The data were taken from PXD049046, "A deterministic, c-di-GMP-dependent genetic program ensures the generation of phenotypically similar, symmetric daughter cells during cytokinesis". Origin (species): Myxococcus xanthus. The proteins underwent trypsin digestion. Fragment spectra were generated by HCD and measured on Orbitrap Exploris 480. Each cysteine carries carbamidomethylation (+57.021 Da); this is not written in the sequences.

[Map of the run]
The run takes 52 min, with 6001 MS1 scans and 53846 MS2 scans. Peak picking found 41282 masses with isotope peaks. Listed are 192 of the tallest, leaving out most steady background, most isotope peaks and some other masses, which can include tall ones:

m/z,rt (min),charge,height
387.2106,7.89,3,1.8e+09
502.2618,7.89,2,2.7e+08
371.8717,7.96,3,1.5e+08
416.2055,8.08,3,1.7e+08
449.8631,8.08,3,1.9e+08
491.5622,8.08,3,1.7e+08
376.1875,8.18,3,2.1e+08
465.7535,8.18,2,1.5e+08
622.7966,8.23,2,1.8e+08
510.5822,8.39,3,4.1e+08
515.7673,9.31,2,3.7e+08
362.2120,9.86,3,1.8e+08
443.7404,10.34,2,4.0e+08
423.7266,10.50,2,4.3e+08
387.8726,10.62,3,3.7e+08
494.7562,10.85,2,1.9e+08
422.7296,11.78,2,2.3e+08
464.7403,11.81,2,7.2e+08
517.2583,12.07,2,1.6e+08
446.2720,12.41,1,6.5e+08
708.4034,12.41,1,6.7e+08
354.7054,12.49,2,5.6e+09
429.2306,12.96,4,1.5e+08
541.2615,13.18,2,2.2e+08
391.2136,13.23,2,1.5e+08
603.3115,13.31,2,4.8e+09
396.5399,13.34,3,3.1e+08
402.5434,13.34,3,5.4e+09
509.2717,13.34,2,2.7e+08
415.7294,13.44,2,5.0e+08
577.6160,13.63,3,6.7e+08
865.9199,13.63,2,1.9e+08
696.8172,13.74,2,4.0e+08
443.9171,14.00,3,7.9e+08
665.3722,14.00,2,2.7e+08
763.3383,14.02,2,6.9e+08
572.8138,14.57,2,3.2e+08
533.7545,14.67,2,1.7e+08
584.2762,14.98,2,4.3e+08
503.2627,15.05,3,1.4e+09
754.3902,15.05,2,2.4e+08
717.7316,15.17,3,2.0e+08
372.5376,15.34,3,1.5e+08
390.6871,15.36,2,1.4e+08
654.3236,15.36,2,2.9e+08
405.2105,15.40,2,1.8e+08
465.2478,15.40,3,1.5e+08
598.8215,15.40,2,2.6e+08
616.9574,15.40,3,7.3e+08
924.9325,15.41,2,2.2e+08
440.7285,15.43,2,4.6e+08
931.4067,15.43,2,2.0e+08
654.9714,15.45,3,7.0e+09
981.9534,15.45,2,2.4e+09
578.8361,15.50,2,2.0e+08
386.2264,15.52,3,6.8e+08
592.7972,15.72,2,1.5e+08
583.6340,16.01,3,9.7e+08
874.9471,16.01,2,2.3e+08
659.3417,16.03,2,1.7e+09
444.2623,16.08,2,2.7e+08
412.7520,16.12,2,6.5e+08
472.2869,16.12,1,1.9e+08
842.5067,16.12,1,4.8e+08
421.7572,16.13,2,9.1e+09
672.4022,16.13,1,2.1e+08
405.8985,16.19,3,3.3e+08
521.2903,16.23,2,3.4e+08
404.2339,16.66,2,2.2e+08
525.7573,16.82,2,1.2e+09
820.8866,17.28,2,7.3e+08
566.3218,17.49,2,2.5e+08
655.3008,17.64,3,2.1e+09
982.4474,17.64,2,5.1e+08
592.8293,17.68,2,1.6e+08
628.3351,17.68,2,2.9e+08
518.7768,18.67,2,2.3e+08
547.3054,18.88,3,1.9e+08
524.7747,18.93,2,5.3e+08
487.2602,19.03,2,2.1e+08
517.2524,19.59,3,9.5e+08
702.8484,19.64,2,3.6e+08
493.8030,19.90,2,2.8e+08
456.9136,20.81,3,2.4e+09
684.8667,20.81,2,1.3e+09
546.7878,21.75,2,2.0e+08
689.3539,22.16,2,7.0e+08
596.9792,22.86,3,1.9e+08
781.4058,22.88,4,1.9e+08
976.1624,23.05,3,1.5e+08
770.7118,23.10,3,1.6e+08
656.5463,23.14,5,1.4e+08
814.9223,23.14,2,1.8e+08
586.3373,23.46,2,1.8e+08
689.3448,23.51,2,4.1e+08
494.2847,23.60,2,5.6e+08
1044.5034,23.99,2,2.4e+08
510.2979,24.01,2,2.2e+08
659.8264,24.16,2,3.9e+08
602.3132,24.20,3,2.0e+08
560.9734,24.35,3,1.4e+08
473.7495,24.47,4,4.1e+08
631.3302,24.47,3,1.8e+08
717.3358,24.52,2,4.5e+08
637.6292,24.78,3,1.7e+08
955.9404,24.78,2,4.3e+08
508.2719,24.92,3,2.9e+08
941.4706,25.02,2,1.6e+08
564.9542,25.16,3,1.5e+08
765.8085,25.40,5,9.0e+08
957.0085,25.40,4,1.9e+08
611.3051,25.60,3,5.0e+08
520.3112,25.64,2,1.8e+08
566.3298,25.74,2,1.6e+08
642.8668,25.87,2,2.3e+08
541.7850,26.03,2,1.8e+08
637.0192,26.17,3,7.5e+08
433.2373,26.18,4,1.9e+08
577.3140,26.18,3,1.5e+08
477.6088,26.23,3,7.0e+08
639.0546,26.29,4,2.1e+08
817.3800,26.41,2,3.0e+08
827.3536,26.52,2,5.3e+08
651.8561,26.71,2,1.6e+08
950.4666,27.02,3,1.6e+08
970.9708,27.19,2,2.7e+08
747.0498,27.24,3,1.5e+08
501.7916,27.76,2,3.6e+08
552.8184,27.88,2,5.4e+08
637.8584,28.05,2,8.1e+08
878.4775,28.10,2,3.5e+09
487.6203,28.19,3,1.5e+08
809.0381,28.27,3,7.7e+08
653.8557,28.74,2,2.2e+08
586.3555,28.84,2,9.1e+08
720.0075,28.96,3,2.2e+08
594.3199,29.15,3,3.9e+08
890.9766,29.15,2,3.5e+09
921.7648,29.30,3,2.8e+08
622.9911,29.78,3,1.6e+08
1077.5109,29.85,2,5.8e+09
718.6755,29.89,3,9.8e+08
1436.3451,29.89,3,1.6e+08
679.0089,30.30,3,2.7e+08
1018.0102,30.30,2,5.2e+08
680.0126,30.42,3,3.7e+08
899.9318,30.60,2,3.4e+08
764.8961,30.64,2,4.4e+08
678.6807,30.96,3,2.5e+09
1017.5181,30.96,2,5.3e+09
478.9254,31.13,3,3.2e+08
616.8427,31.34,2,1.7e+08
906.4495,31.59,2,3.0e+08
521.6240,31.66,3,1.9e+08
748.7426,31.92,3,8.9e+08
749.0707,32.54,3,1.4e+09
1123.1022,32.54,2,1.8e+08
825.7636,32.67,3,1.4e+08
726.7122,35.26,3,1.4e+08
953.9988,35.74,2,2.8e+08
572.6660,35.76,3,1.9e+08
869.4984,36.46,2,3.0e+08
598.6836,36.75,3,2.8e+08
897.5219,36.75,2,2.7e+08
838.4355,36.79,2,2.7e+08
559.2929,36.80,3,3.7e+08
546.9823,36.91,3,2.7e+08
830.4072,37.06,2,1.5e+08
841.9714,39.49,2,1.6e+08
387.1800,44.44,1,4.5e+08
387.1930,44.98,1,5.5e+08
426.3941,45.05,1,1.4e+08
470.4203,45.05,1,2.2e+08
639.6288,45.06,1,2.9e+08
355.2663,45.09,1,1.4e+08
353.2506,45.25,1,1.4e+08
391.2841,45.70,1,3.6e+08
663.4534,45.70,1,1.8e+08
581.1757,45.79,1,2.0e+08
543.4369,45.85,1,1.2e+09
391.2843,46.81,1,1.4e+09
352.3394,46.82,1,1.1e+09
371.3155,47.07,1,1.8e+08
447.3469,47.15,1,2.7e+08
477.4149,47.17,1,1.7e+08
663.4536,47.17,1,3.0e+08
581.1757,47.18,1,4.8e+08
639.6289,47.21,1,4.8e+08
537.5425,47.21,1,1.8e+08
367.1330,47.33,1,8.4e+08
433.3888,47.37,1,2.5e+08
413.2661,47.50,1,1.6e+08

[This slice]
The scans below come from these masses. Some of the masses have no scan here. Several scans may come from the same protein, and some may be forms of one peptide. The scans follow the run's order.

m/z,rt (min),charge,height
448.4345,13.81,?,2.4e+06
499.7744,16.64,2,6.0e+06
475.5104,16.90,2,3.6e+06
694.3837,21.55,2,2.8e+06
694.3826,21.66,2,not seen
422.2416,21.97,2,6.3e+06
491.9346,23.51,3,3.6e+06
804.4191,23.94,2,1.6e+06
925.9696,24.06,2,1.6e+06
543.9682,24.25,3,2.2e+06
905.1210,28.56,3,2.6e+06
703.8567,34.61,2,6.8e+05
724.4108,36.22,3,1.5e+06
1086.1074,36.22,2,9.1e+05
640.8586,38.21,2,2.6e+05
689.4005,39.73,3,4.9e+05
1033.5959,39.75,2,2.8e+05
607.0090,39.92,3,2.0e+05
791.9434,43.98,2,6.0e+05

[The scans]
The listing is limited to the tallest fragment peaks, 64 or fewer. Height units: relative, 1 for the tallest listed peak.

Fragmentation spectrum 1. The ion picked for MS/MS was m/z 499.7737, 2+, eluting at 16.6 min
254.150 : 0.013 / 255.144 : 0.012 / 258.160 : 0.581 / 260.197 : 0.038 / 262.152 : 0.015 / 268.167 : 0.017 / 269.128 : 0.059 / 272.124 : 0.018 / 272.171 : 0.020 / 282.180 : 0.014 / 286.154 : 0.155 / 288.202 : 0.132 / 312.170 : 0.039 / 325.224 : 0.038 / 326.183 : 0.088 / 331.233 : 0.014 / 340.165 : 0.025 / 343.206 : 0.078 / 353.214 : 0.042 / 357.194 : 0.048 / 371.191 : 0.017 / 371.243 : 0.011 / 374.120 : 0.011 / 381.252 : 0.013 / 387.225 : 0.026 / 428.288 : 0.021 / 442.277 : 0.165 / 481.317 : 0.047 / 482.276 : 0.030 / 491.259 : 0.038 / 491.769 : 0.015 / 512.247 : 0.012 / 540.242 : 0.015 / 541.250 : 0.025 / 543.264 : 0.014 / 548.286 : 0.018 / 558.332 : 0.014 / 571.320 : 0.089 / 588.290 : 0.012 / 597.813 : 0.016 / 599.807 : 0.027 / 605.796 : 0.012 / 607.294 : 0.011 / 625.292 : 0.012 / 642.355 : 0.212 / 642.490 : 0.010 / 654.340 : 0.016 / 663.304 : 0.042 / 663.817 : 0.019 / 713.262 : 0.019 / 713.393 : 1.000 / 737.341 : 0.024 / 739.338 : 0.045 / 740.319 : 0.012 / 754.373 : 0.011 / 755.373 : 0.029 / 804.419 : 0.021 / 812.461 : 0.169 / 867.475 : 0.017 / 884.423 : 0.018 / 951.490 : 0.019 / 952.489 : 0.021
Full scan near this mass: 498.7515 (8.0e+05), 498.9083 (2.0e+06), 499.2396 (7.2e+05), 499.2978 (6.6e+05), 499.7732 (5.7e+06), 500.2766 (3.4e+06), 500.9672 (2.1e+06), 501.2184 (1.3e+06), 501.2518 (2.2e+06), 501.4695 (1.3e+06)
ID: WVAAEVPAR [98%]
Peaks accounted for: a2 at 258.160 | int(VPA) at 268.167 | int(AAE) at 272.124 | b2 at 286.154 | y3-NH3 at 326.183 | y3 at 343.206 | b3 at 357.194 | int(VAAE) at 371.191 | y4 at 442.277 | precursor-NH3^2 at 491.259 | y5 at 571.320 | y6 at 642.355 | y7 at 713.393 | y8 at 812.461

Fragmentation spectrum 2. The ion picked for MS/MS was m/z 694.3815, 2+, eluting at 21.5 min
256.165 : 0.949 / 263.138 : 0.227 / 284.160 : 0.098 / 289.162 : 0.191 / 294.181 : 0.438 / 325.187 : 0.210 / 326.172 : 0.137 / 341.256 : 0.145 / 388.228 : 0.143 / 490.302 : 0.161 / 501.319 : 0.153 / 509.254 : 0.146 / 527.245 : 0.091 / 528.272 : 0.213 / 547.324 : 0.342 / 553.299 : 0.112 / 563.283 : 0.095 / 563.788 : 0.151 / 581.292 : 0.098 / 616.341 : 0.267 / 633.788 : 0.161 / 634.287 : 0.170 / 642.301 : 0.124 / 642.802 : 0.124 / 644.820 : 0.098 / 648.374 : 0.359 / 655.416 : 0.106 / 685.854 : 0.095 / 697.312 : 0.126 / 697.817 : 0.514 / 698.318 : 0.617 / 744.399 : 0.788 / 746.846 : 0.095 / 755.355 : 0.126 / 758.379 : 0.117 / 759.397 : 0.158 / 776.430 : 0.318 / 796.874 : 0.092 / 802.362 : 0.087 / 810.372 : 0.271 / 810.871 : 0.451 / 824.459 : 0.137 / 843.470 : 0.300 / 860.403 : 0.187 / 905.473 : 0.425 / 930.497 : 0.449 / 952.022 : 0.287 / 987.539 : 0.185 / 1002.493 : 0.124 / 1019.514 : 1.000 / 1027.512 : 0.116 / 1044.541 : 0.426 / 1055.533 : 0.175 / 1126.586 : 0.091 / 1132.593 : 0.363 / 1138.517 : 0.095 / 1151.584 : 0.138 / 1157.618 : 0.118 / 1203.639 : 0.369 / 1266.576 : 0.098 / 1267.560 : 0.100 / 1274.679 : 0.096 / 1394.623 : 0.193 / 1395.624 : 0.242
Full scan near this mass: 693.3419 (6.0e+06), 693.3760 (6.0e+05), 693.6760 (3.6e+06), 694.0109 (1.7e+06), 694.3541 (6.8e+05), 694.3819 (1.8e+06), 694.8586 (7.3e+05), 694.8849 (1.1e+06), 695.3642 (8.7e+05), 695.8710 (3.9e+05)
ID: LAALNEQTGPVFK [99%]
Peaks accounted for: b3 at 256.165 | y2 at 294.181 | y4 at 490.302 | y5 at 547.324 | y6 at 648.374 | y7-NH3 at 759.397 | y7 at 776.430 | y8 at 905.473 | y9-NH3 at 1002.493 | y9 at 1019.514 | y10 at 1132.593 | y11 at 1203.639 | y12 at 1274.679

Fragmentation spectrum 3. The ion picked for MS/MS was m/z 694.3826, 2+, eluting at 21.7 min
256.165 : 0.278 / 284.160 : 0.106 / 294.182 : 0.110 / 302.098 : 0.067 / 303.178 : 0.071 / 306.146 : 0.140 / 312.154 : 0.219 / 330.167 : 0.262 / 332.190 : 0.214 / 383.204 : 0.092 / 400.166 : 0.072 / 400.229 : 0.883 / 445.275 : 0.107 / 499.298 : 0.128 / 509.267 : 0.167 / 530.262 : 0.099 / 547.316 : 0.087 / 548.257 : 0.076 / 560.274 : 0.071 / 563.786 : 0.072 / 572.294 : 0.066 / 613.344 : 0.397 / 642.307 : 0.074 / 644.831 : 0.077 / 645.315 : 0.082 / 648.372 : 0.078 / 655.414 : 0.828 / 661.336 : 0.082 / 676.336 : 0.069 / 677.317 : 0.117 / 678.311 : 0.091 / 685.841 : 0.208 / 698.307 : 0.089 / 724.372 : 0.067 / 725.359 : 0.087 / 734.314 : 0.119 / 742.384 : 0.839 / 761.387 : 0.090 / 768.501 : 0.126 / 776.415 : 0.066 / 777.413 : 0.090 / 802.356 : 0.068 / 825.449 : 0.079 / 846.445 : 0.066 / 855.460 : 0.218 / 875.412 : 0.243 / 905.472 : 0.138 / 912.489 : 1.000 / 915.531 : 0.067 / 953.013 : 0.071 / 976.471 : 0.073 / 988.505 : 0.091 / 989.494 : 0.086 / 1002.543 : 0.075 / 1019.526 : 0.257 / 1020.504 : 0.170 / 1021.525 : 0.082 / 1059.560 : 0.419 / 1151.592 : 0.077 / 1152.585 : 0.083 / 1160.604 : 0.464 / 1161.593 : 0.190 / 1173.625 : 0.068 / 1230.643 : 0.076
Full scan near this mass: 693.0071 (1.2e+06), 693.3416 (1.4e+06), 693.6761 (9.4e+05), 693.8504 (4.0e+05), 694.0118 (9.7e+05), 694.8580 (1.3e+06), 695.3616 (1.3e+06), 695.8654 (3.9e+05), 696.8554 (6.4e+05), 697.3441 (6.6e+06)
The same precursor as scan 2 and at about the same time. The peaks in common include scan 2's b3, y2, y6 and y8.
ID: LAALNEQTGPVFK [90%]
Peaks accounted for: b3 at 256.165 | y2 at 294.182 | y6 at 648.372 | y8 at 905.472

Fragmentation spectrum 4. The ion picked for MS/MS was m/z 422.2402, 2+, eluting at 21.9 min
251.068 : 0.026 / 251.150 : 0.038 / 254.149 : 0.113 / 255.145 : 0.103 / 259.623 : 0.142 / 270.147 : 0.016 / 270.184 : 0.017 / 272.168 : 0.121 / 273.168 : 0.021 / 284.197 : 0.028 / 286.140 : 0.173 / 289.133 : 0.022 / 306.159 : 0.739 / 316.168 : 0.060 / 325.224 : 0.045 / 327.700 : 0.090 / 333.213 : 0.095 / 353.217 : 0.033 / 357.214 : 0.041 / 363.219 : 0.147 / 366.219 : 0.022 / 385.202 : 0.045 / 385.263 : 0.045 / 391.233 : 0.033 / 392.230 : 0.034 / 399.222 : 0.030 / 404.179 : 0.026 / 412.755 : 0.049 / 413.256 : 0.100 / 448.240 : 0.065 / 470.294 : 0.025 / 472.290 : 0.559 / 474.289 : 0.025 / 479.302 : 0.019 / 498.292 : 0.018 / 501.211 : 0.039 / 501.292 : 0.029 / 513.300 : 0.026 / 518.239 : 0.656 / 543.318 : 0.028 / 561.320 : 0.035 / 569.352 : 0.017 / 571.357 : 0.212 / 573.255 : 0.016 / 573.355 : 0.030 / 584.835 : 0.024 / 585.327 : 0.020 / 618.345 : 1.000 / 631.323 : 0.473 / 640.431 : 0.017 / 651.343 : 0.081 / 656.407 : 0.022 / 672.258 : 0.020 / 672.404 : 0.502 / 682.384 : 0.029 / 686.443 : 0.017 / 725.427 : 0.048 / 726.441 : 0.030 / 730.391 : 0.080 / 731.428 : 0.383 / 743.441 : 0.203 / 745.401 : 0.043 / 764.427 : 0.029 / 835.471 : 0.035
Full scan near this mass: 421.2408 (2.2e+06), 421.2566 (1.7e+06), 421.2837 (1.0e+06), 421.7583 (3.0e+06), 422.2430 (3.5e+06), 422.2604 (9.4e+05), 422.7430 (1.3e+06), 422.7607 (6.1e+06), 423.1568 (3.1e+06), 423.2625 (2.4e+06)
ID: LVIPDMR [65%] / something unlisted [35%]
Peaks accounted for: y4^2 at 259.623 | y2-NH3 at 289.133 | y2 at 306.159 | y5^2 at 316.168 | y4-NH3 at 501.211 | y4 at 518.239 | y5 at 631.323 | y6 at 730.391
Likely also present: LLGLDVSK, charge 2, m/z 422.76; its peaks: b3 at 284.197 | y3 at 333.213 | y4 at 448.240 | y5 at 561.320 | y6 at 618.345 | y7 at 731.428

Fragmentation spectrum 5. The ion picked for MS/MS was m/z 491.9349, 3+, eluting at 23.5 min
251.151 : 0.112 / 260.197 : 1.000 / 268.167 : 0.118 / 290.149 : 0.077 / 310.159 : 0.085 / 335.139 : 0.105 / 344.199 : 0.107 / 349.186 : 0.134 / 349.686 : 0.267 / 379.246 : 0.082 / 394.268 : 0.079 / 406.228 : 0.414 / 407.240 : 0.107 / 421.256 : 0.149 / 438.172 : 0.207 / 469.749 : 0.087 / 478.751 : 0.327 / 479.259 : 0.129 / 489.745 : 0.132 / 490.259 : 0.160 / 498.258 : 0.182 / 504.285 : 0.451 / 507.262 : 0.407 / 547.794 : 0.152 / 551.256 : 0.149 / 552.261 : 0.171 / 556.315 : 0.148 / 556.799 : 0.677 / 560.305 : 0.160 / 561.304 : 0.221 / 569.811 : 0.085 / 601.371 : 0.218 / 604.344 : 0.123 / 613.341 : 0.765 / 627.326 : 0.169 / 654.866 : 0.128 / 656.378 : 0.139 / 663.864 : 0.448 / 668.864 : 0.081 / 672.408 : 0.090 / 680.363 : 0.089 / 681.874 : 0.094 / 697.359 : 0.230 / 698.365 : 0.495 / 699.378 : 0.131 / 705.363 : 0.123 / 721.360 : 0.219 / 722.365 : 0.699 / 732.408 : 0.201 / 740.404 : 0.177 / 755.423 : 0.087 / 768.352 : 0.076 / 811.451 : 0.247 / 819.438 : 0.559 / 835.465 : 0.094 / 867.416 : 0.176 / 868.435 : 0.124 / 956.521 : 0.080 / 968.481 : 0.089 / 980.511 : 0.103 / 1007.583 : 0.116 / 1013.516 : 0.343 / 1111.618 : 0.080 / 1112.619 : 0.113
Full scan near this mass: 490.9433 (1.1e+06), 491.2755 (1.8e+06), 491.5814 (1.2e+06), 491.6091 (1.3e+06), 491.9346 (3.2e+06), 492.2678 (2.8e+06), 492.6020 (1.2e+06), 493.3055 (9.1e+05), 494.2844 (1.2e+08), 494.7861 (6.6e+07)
ID: FTLVGHSMGGQLVK [99%]
Peaks accounted for: b3-H2O at 344.199 | int(LVGH) at 407.240 | y9-H2O^2 at 469.749 | y9^2 at 478.751 | y10-H2O^2 at 498.258 | y10^2 at 507.262 | y11-H2O^2 at 547.794 | y11^2 at 556.799 | y6 at 601.371 | y12-H2O^2 at 604.344 | y12^2 at 613.341 | y13-H2O^2 at 654.866 | y13^2 at 663.864 | y7 at 732.408 | y8 at 819.438 | y10 at 1013.516

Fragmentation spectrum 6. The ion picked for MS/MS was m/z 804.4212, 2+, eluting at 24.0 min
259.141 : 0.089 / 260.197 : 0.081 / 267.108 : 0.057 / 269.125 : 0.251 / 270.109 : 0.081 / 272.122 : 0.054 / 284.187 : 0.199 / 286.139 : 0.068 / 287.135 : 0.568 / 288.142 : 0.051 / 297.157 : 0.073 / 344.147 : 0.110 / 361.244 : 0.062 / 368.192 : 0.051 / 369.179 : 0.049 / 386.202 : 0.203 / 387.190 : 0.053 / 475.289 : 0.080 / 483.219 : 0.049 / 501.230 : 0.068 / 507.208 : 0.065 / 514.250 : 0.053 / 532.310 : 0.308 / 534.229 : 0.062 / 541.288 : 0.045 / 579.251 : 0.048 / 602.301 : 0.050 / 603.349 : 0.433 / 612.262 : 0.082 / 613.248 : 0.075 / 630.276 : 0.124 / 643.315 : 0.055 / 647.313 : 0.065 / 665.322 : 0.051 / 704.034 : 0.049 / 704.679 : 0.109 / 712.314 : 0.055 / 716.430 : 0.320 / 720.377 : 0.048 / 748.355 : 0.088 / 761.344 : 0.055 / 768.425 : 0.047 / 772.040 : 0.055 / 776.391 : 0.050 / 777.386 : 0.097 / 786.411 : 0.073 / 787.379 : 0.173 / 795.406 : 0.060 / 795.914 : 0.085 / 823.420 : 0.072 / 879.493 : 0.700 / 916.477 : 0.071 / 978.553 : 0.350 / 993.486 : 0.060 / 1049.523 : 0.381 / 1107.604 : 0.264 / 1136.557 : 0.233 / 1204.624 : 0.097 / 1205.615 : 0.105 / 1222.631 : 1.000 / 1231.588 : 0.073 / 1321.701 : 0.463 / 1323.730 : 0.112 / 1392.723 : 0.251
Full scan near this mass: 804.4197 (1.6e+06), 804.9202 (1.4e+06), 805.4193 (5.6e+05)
ID: NTAVDEVYIAGNTLK [99%]
Peaks accounted for: a3 at 259.141 | y2 at 260.197 | b3-H2O at 269.125 | b3-NH3 at 270.109 | int(AVD) at 286.139 | b3 at 287.135 | int(VDE) at 344.147 | y3 at 361.244 | b4-H2O at 368.192 | b4-NH3 at 369.179 | b4 at 386.202 | int(TAVD) at 387.190 | y4 at 475.289 | b5-H2O at 483.219 | b5 at 501.230 | int(DEVY) at 507.208 | y5 at 532.310 | y6 at 603.349 | b6-H2O at 612.262 | b6-NH3 at 613.248 | b6 at 630.276 | b7-NH3 at 712.314 | y7 at 716.430 | precursor-H2O^2 at 795.406 | precursor-NH3^2 at 795.914 | y8 at 879.493 | y9 at 978.553 | y10 at 1107.604 | y11-H2O at 1204.624 | y11-NH3 at 1205.615 | y11 at 1222.631 | y12 at 1321.701 | y13 at 1392.723

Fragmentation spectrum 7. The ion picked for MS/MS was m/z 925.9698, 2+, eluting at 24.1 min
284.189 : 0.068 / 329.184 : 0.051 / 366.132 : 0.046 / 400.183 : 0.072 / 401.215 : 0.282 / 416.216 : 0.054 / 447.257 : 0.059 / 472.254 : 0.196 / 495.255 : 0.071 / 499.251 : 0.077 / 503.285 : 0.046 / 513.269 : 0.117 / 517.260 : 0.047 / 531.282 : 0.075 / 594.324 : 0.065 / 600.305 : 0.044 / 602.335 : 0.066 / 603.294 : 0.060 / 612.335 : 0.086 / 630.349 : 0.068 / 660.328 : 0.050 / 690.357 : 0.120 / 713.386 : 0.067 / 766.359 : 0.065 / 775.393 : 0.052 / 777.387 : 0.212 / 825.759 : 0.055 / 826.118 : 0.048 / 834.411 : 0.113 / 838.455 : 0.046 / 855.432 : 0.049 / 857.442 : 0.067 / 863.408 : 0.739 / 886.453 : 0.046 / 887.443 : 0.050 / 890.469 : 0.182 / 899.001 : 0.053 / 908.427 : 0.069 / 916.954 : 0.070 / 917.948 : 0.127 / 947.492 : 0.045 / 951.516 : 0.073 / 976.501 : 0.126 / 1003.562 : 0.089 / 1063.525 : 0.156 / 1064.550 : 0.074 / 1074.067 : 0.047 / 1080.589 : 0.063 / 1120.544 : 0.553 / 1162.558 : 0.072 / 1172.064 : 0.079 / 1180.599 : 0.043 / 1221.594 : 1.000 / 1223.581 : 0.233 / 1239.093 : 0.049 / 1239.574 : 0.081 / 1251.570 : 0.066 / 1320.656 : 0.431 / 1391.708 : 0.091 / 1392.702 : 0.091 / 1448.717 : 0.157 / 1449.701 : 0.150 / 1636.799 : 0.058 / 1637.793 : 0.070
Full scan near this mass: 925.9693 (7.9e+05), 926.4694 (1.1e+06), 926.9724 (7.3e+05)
ID: LTSTGAVTGSLPYMAPER [99%]
Peaks accounted for: int(TGAV) at 329.184 | y3 at 401.215 | y4 at 472.254 | a6 at 503.285 | b6-H2O at 513.269 | b6 at 531.282 | y5 at 603.294 | b7-H2O at 612.335 | b7 at 630.349 | b8-H2O at 713.386 | y6 at 766.359 | y15^2 at 775.393 | b10-H2O at 857.442 | y7 at 863.408 | precursor-H2O^2 at 916.954 | y8 at 976.501 | y9 at 1063.525 | y10 at 1120.544 | y11 at 1221.594 | y12 at 1320.656 | y13 at 1391.708 | y13 13C at 1392.702 | y14 at 1448.717 | y16 at 1636.799 | y16 13C at 1637.793

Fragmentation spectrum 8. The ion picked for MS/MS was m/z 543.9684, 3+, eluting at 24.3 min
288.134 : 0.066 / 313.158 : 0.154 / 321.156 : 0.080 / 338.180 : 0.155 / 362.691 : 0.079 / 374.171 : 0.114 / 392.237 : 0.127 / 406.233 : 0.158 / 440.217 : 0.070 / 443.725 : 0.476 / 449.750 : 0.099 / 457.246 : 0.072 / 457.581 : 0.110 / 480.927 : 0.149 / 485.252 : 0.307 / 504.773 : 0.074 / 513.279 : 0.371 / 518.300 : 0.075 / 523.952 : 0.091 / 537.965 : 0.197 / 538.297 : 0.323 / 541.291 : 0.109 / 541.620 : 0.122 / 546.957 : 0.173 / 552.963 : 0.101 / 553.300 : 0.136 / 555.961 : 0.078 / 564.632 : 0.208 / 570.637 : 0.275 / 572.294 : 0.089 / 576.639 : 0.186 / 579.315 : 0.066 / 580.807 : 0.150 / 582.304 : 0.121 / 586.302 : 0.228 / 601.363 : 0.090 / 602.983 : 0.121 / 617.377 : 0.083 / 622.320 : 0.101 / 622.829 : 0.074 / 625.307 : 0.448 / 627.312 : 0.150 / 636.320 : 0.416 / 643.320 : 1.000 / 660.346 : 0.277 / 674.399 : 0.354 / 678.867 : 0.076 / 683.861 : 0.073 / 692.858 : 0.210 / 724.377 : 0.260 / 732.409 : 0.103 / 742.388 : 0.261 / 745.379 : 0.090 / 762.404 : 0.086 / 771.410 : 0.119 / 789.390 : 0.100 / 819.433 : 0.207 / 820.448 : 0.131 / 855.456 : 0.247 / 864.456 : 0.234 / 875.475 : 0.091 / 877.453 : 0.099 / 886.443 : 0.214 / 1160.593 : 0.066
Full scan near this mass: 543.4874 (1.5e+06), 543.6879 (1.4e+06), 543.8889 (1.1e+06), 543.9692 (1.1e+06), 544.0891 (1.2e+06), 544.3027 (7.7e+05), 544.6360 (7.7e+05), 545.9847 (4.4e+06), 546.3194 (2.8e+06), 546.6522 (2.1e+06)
Relative to scan 5, the neutral mass is about 156.10 Da heavier. Recurring here: scan 5's y6, y7 and y8.
ID: RFTLVGHSMGGQLVK [99%]
Peaks accounted for: b7^2 at 406.233 | b8^2 at 449.750 | b4 at 518.300 | precursor-H2O^3 at 537.965 | precursor-NH3^3 at 538.297 | b11^2 at 572.294 | y6 at 601.363 | b5 at 617.377 | b12-H2O^2 at 627.312 | b12^2 at 636.320 | b6 at 674.399 | b13-H2O^2 at 683.861 | b13^2 at 692.858 | y7 at 732.409 | b14^2 at 742.388 | y8 at 819.433

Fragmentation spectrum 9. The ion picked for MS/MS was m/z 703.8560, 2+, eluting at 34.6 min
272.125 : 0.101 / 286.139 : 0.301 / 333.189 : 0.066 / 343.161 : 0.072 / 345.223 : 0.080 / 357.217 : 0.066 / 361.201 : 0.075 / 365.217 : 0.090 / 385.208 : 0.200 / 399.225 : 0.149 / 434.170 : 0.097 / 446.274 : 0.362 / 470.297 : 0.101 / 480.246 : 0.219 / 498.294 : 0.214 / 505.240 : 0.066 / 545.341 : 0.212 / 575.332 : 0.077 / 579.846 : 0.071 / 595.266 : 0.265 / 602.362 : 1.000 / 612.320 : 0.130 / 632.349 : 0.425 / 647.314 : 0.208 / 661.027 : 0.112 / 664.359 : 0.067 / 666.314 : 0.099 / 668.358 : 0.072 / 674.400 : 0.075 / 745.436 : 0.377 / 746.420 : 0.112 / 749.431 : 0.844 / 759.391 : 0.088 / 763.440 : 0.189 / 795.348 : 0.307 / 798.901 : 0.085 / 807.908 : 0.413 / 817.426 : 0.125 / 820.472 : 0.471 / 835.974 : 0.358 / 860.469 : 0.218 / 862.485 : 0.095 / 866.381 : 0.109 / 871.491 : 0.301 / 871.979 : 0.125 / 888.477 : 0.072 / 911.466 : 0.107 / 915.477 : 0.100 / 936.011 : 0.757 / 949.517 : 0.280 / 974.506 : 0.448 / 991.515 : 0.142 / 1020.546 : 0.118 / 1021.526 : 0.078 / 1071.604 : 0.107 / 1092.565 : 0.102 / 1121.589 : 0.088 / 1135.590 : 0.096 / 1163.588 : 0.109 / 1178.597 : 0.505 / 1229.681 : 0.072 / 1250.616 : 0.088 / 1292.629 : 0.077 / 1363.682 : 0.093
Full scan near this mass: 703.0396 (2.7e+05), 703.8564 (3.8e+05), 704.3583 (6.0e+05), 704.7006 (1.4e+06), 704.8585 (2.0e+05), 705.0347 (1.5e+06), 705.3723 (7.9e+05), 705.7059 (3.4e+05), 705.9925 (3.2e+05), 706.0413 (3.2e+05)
ID: DIGFNDLGTLWR [99%]
Peaks accounted for: b3 at 286.139 | y2 at 361.201 | y4 at 575.332 | y5 at 632.349 | y6 at 745.436 | y7 at 860.469 | y8 at 974.506 | y9 at 1121.589 | y10 at 1178.597
Likely also present: DARPDAATLLQAAAVAAGDASR, charge 3, m/z 704.36; its peaks: y3 at 333.189 | y5 at 505.240 | y7 at 647.314 | b9 at 911.466

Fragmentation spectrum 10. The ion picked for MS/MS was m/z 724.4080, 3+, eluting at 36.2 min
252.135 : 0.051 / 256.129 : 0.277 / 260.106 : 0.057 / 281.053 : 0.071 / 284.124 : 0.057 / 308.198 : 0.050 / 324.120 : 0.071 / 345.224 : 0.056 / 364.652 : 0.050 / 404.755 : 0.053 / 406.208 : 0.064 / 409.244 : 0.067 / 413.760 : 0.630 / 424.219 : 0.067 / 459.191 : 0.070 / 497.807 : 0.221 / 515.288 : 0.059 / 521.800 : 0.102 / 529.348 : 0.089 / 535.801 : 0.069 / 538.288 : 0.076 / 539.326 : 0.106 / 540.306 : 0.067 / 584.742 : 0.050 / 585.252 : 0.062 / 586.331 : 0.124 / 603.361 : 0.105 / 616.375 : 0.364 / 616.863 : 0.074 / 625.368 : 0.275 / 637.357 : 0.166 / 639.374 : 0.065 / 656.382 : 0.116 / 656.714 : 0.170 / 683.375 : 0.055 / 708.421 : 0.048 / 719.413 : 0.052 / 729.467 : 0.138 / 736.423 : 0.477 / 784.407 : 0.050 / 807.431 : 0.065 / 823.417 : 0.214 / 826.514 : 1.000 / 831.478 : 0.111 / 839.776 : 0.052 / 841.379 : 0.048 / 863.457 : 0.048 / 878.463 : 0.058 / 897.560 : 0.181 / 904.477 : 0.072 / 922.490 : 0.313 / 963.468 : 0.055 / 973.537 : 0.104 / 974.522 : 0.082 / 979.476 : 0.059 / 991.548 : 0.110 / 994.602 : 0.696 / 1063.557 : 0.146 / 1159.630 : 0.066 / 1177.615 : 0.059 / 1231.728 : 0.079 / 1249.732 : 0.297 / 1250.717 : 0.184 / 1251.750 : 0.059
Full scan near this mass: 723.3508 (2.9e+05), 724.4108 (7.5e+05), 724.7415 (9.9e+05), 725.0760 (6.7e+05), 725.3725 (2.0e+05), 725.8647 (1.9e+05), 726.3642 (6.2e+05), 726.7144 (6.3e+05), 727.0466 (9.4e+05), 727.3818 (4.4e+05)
ID: DAPPLTEVVPGTPAPLSALVAR [90%]
Peaks accounted for: a3 at 256.129 | b3 at 284.124 | int(PPL) at 308.198 | y3 at 345.224 | y8-H2O^2 at 404.755 | int(PPLT) at 409.244 | y8^2 at 413.760 | int(PGTPA) at 424.219 | y10^2 at 497.807 | y5 at 529.348 | int(PPLTE) at 538.288 | y11-H2O^2 at 539.326 | int(PLTEV) at 540.306 | y6 at 616.375 | y13-NH3^2 at 616.863 | y13^2 at 625.368 | int(PPLTEV) at 637.357 | int(PLTEVV) at 639.374 | y7 at 729.467 | b8 at 823.417 | y8 at 826.514 | y9 at 897.560 | b9-H2O at 904.477 | b9 at 922.490 | y10 at 994.602 | b12 at 1177.615 | y13-H2O at 1231.728 | y13 at 1249.732

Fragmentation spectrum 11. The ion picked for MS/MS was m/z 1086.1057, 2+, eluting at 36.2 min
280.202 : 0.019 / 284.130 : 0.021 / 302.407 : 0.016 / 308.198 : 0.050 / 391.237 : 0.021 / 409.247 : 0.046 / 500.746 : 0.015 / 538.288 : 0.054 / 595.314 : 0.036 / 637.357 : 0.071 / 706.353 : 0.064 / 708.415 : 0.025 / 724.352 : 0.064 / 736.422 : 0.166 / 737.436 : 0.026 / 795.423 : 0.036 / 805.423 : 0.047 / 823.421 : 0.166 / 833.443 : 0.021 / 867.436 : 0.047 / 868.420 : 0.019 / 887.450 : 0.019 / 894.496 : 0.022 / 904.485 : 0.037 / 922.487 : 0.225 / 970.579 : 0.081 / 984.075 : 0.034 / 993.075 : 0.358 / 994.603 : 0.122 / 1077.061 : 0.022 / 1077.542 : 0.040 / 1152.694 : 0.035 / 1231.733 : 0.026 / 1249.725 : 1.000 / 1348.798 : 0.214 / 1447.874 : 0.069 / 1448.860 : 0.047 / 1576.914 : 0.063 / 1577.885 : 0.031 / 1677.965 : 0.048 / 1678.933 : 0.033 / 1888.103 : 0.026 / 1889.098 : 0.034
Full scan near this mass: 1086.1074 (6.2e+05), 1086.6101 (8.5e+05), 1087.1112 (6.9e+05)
Same neutral mass as scan 10, at another charge and at about the same time. Shared peaks include that scan's b8, b9, y10 and y13.
ID: DAPPLTEVVPGTPAPLSALVAR [90%]
Peaks accounted for: int(PPL) at 308.198 | int(PPLT) at 409.247 | int(PPLTE) at 538.288 | b6 at 595.314 | int(PPLTEV) at 637.357 | b7-H2O at 706.353 | b7 at 724.352 | a8 at 795.423 | b8-H2O at 805.423 | b8 at 823.421 | a9 at 894.496 | b9-H2O at 904.485 | b9 at 922.487 | y20-H2O^2 at 984.075 | y20^2 at 993.075 | y10 at 994.603 | y12 at 1152.694 | y13-H2O at 1231.733 | y13 at 1249.725 | y14 at 1348.798 | y15 at 1447.874 | y16 at 1576.914 | y17 at 1677.965 | y19 at 1888.103 | y19 13C at 1889.098

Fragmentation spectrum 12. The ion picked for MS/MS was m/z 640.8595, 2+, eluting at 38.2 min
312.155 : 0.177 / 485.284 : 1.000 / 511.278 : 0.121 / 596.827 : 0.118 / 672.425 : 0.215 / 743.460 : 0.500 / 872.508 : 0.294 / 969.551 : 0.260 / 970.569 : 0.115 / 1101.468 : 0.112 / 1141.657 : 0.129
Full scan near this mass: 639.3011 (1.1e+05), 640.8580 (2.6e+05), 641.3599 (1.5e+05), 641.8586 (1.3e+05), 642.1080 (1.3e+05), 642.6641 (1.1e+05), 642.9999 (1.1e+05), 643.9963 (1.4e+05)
ID: [-17.0265]-QLSPEALEALVK [90%]
Peaks accounted for: b3 at 312.155 | y9^2 at 485.284 | y6 at 672.425 | y7 at 743.460 | y8 at 872.508 | y9 at 969.551

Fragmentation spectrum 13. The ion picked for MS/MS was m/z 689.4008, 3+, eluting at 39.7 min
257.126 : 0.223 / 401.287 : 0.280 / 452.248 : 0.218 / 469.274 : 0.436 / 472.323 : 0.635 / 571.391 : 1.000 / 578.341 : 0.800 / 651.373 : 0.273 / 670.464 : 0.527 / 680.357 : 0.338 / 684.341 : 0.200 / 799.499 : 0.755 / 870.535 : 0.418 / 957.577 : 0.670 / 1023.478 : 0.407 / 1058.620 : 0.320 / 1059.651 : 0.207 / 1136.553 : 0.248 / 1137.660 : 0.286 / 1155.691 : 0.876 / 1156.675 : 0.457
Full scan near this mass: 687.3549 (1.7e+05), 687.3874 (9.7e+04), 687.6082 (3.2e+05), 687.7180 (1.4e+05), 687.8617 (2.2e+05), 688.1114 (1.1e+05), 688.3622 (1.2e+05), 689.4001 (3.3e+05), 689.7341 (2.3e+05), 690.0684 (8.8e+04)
ID: VLNAALSLEPTSAEVVALLR [99%]
Peaks accounted for: int(NAA) at 257.126 | y3 at 401.287 | b5-NH3 at 452.248 | b5 at 469.274 | y4 at 472.323 | y5 at 571.391 | y11^2 at 578.341 | b7-H2O at 651.373 | y6 at 670.464 | y7 at 799.499 | y8 at 870.535 | y9 at 957.577 | y10 at 1058.620 | y11-H2O at 1137.660 | y11 at 1155.691

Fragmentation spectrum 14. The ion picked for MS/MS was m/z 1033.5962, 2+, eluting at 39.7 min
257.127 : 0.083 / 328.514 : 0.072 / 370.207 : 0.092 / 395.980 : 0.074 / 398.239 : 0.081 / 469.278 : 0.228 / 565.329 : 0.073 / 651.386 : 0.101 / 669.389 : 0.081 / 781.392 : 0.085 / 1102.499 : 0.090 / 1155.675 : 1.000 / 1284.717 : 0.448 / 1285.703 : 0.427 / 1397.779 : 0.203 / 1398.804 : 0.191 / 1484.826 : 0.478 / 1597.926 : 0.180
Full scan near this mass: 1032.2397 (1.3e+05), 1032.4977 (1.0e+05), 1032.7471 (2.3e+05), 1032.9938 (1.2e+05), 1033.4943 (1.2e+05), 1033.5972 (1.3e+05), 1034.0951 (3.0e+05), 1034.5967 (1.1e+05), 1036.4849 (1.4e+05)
ID: VLNAALSLEPTSAEVVALLR [90%]
Peaks accounted for: int(NAA) at 257.127 | int(LNAA) at 370.207 | b4 at 398.239 | b5 at 469.278 | b6-NH3 at 565.329 | b7-H2O at 651.386 | b7 at 669.389 | y11 at 1155.675 | y12 at 1284.717 | y13 at 1397.779 | y14 at 1484.826 | y15 at 1597.926

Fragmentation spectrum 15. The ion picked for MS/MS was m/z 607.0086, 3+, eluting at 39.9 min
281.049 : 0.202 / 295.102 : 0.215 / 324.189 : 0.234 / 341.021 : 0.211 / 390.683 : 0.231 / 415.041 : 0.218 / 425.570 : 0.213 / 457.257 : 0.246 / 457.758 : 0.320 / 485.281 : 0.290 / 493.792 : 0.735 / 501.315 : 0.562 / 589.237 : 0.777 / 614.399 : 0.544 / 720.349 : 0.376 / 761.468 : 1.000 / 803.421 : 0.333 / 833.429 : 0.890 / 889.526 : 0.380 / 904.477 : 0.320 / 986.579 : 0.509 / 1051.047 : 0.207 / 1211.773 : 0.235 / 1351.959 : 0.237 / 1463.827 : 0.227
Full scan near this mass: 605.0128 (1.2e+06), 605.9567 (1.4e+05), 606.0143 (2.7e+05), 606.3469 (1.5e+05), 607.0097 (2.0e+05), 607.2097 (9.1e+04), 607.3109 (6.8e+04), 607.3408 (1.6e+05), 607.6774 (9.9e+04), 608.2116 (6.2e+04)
ID: KFSIDELPQFINVLR [90%]
Peaks accounted for: y8-NH3^2 at 485.281 | y8^2 at 493.792 | y4 at 501.315 | y5 at 614.399 | y6 at 761.468 | y7 at 889.526 | y8 at 986.579

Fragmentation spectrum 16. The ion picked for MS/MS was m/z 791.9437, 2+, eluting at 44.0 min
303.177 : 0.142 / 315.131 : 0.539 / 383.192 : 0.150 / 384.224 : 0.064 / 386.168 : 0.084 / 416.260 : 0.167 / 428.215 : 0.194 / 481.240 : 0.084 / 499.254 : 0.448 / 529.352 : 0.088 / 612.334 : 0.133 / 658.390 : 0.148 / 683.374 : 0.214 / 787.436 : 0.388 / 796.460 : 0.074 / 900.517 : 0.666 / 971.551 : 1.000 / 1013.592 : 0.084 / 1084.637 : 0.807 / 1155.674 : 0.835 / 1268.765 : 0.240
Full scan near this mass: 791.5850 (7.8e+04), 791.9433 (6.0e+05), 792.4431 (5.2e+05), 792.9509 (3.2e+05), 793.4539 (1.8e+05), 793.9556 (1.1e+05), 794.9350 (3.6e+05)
ID: DGAALALALEELLQR [99%]
Peaks accounted for: y2 at 303.177 | b4 at 315.131 | y3 at 416.260 | b5 at 428.215 | b6-H2O at 481.240 | b6 at 499.254 | y4 at 529.352 | b7 at 612.334 | y5 at 658.390 | b8 at 683.374 | y6 at 787.436 | b9 at 796.460 | y7 at 900.517 | y8 at 971.551 | y9 at 1084.637 | y10 at 1155.674 | y11 at 1268.765

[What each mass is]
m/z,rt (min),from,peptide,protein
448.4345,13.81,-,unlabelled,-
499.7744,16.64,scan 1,WVAAEVPAR,Alpha/beta hydrolase (A0A7Y4IJA9)
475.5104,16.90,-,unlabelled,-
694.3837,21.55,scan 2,LAALNEQTGPVFK,Sugar transferase (A0A7Y4MRQ6)
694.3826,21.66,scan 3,LAALNEQTGPVFK,Sugar transferase (A0A7Y4MRQ6)
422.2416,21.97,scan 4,LVIPDMR (uncertain),"Alpha/beta hydrolase (A0A7Y4IJA9), if the peptide is right"
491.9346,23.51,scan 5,FTLVGHSMGGQLVK,Alpha/beta hydrolase (A0A7Y4IJA9)
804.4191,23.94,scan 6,NTAVDEVYIAGNTLK,Sugar transferase (A0A7Y4MRQ6)
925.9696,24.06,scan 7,LTSTGAVTGSLPYMAPER,Serine/threonine protein kinase (Q1DAE4)
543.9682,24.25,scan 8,RFTLVGHSMGGQLVK,Alpha/beta hydrolase (A0A7Y4IJA9)
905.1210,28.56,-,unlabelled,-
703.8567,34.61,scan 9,DIGFNDLGTLWR,M2 family metallopeptidase (A0A7Y4MNS5)
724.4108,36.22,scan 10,DAPPLTEVVPGTPAPLSALVAR,Serine/threonine protein kinase (Q1DAE4)
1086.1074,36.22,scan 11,DAPPLTEVVPGTPAPLSALVAR,Serine/threonine protein kinase (Q1DAE4)
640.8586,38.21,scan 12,[-17.0265]-QLSPEALEALVK,Alpha/beta hydrolase (A0A7Y4IJA9)
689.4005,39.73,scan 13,VLNAALSLEPTSAEVVALLR,Serine/threonine protein kinase (Q1DAE4)
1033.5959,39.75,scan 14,VLNAALSLEPTSAEVVALLR,Serine/threonine protein kinase (Q1DAE4)
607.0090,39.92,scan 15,KFSIDELPQFINVLR,Sugar transferase (A0A7Y4MRQ6)
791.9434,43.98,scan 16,DGAALALALEELLQR,Serine/threonine protein kinase (Q1DAE4)

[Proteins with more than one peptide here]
- Scans 1, 5, 8 and 12: 4 peptides of Alpha/beta hydrolase (HNV28_18550, A0A7Y4IJA9). These scans cover residues 89-112 and 157-168 of its 261 residues. Scan 4 may belong here too.
- Scans 2, 3, 6 and 15: 3 peptides of Sugar transferase (HNV28_18195, A0A7Y4MRQ6). These scans cover residues 228-242, 368-380 and 396-410 of its 494 residues.
- Scans 7, 10, 11, 13, 14 and 16: 4 peptides of Serine/threonine protein kinase (MXAN_2156, Q1DAE4). These scans cover residues 162-179, 224-245, 257-271 and 321-340 of its 654 residues.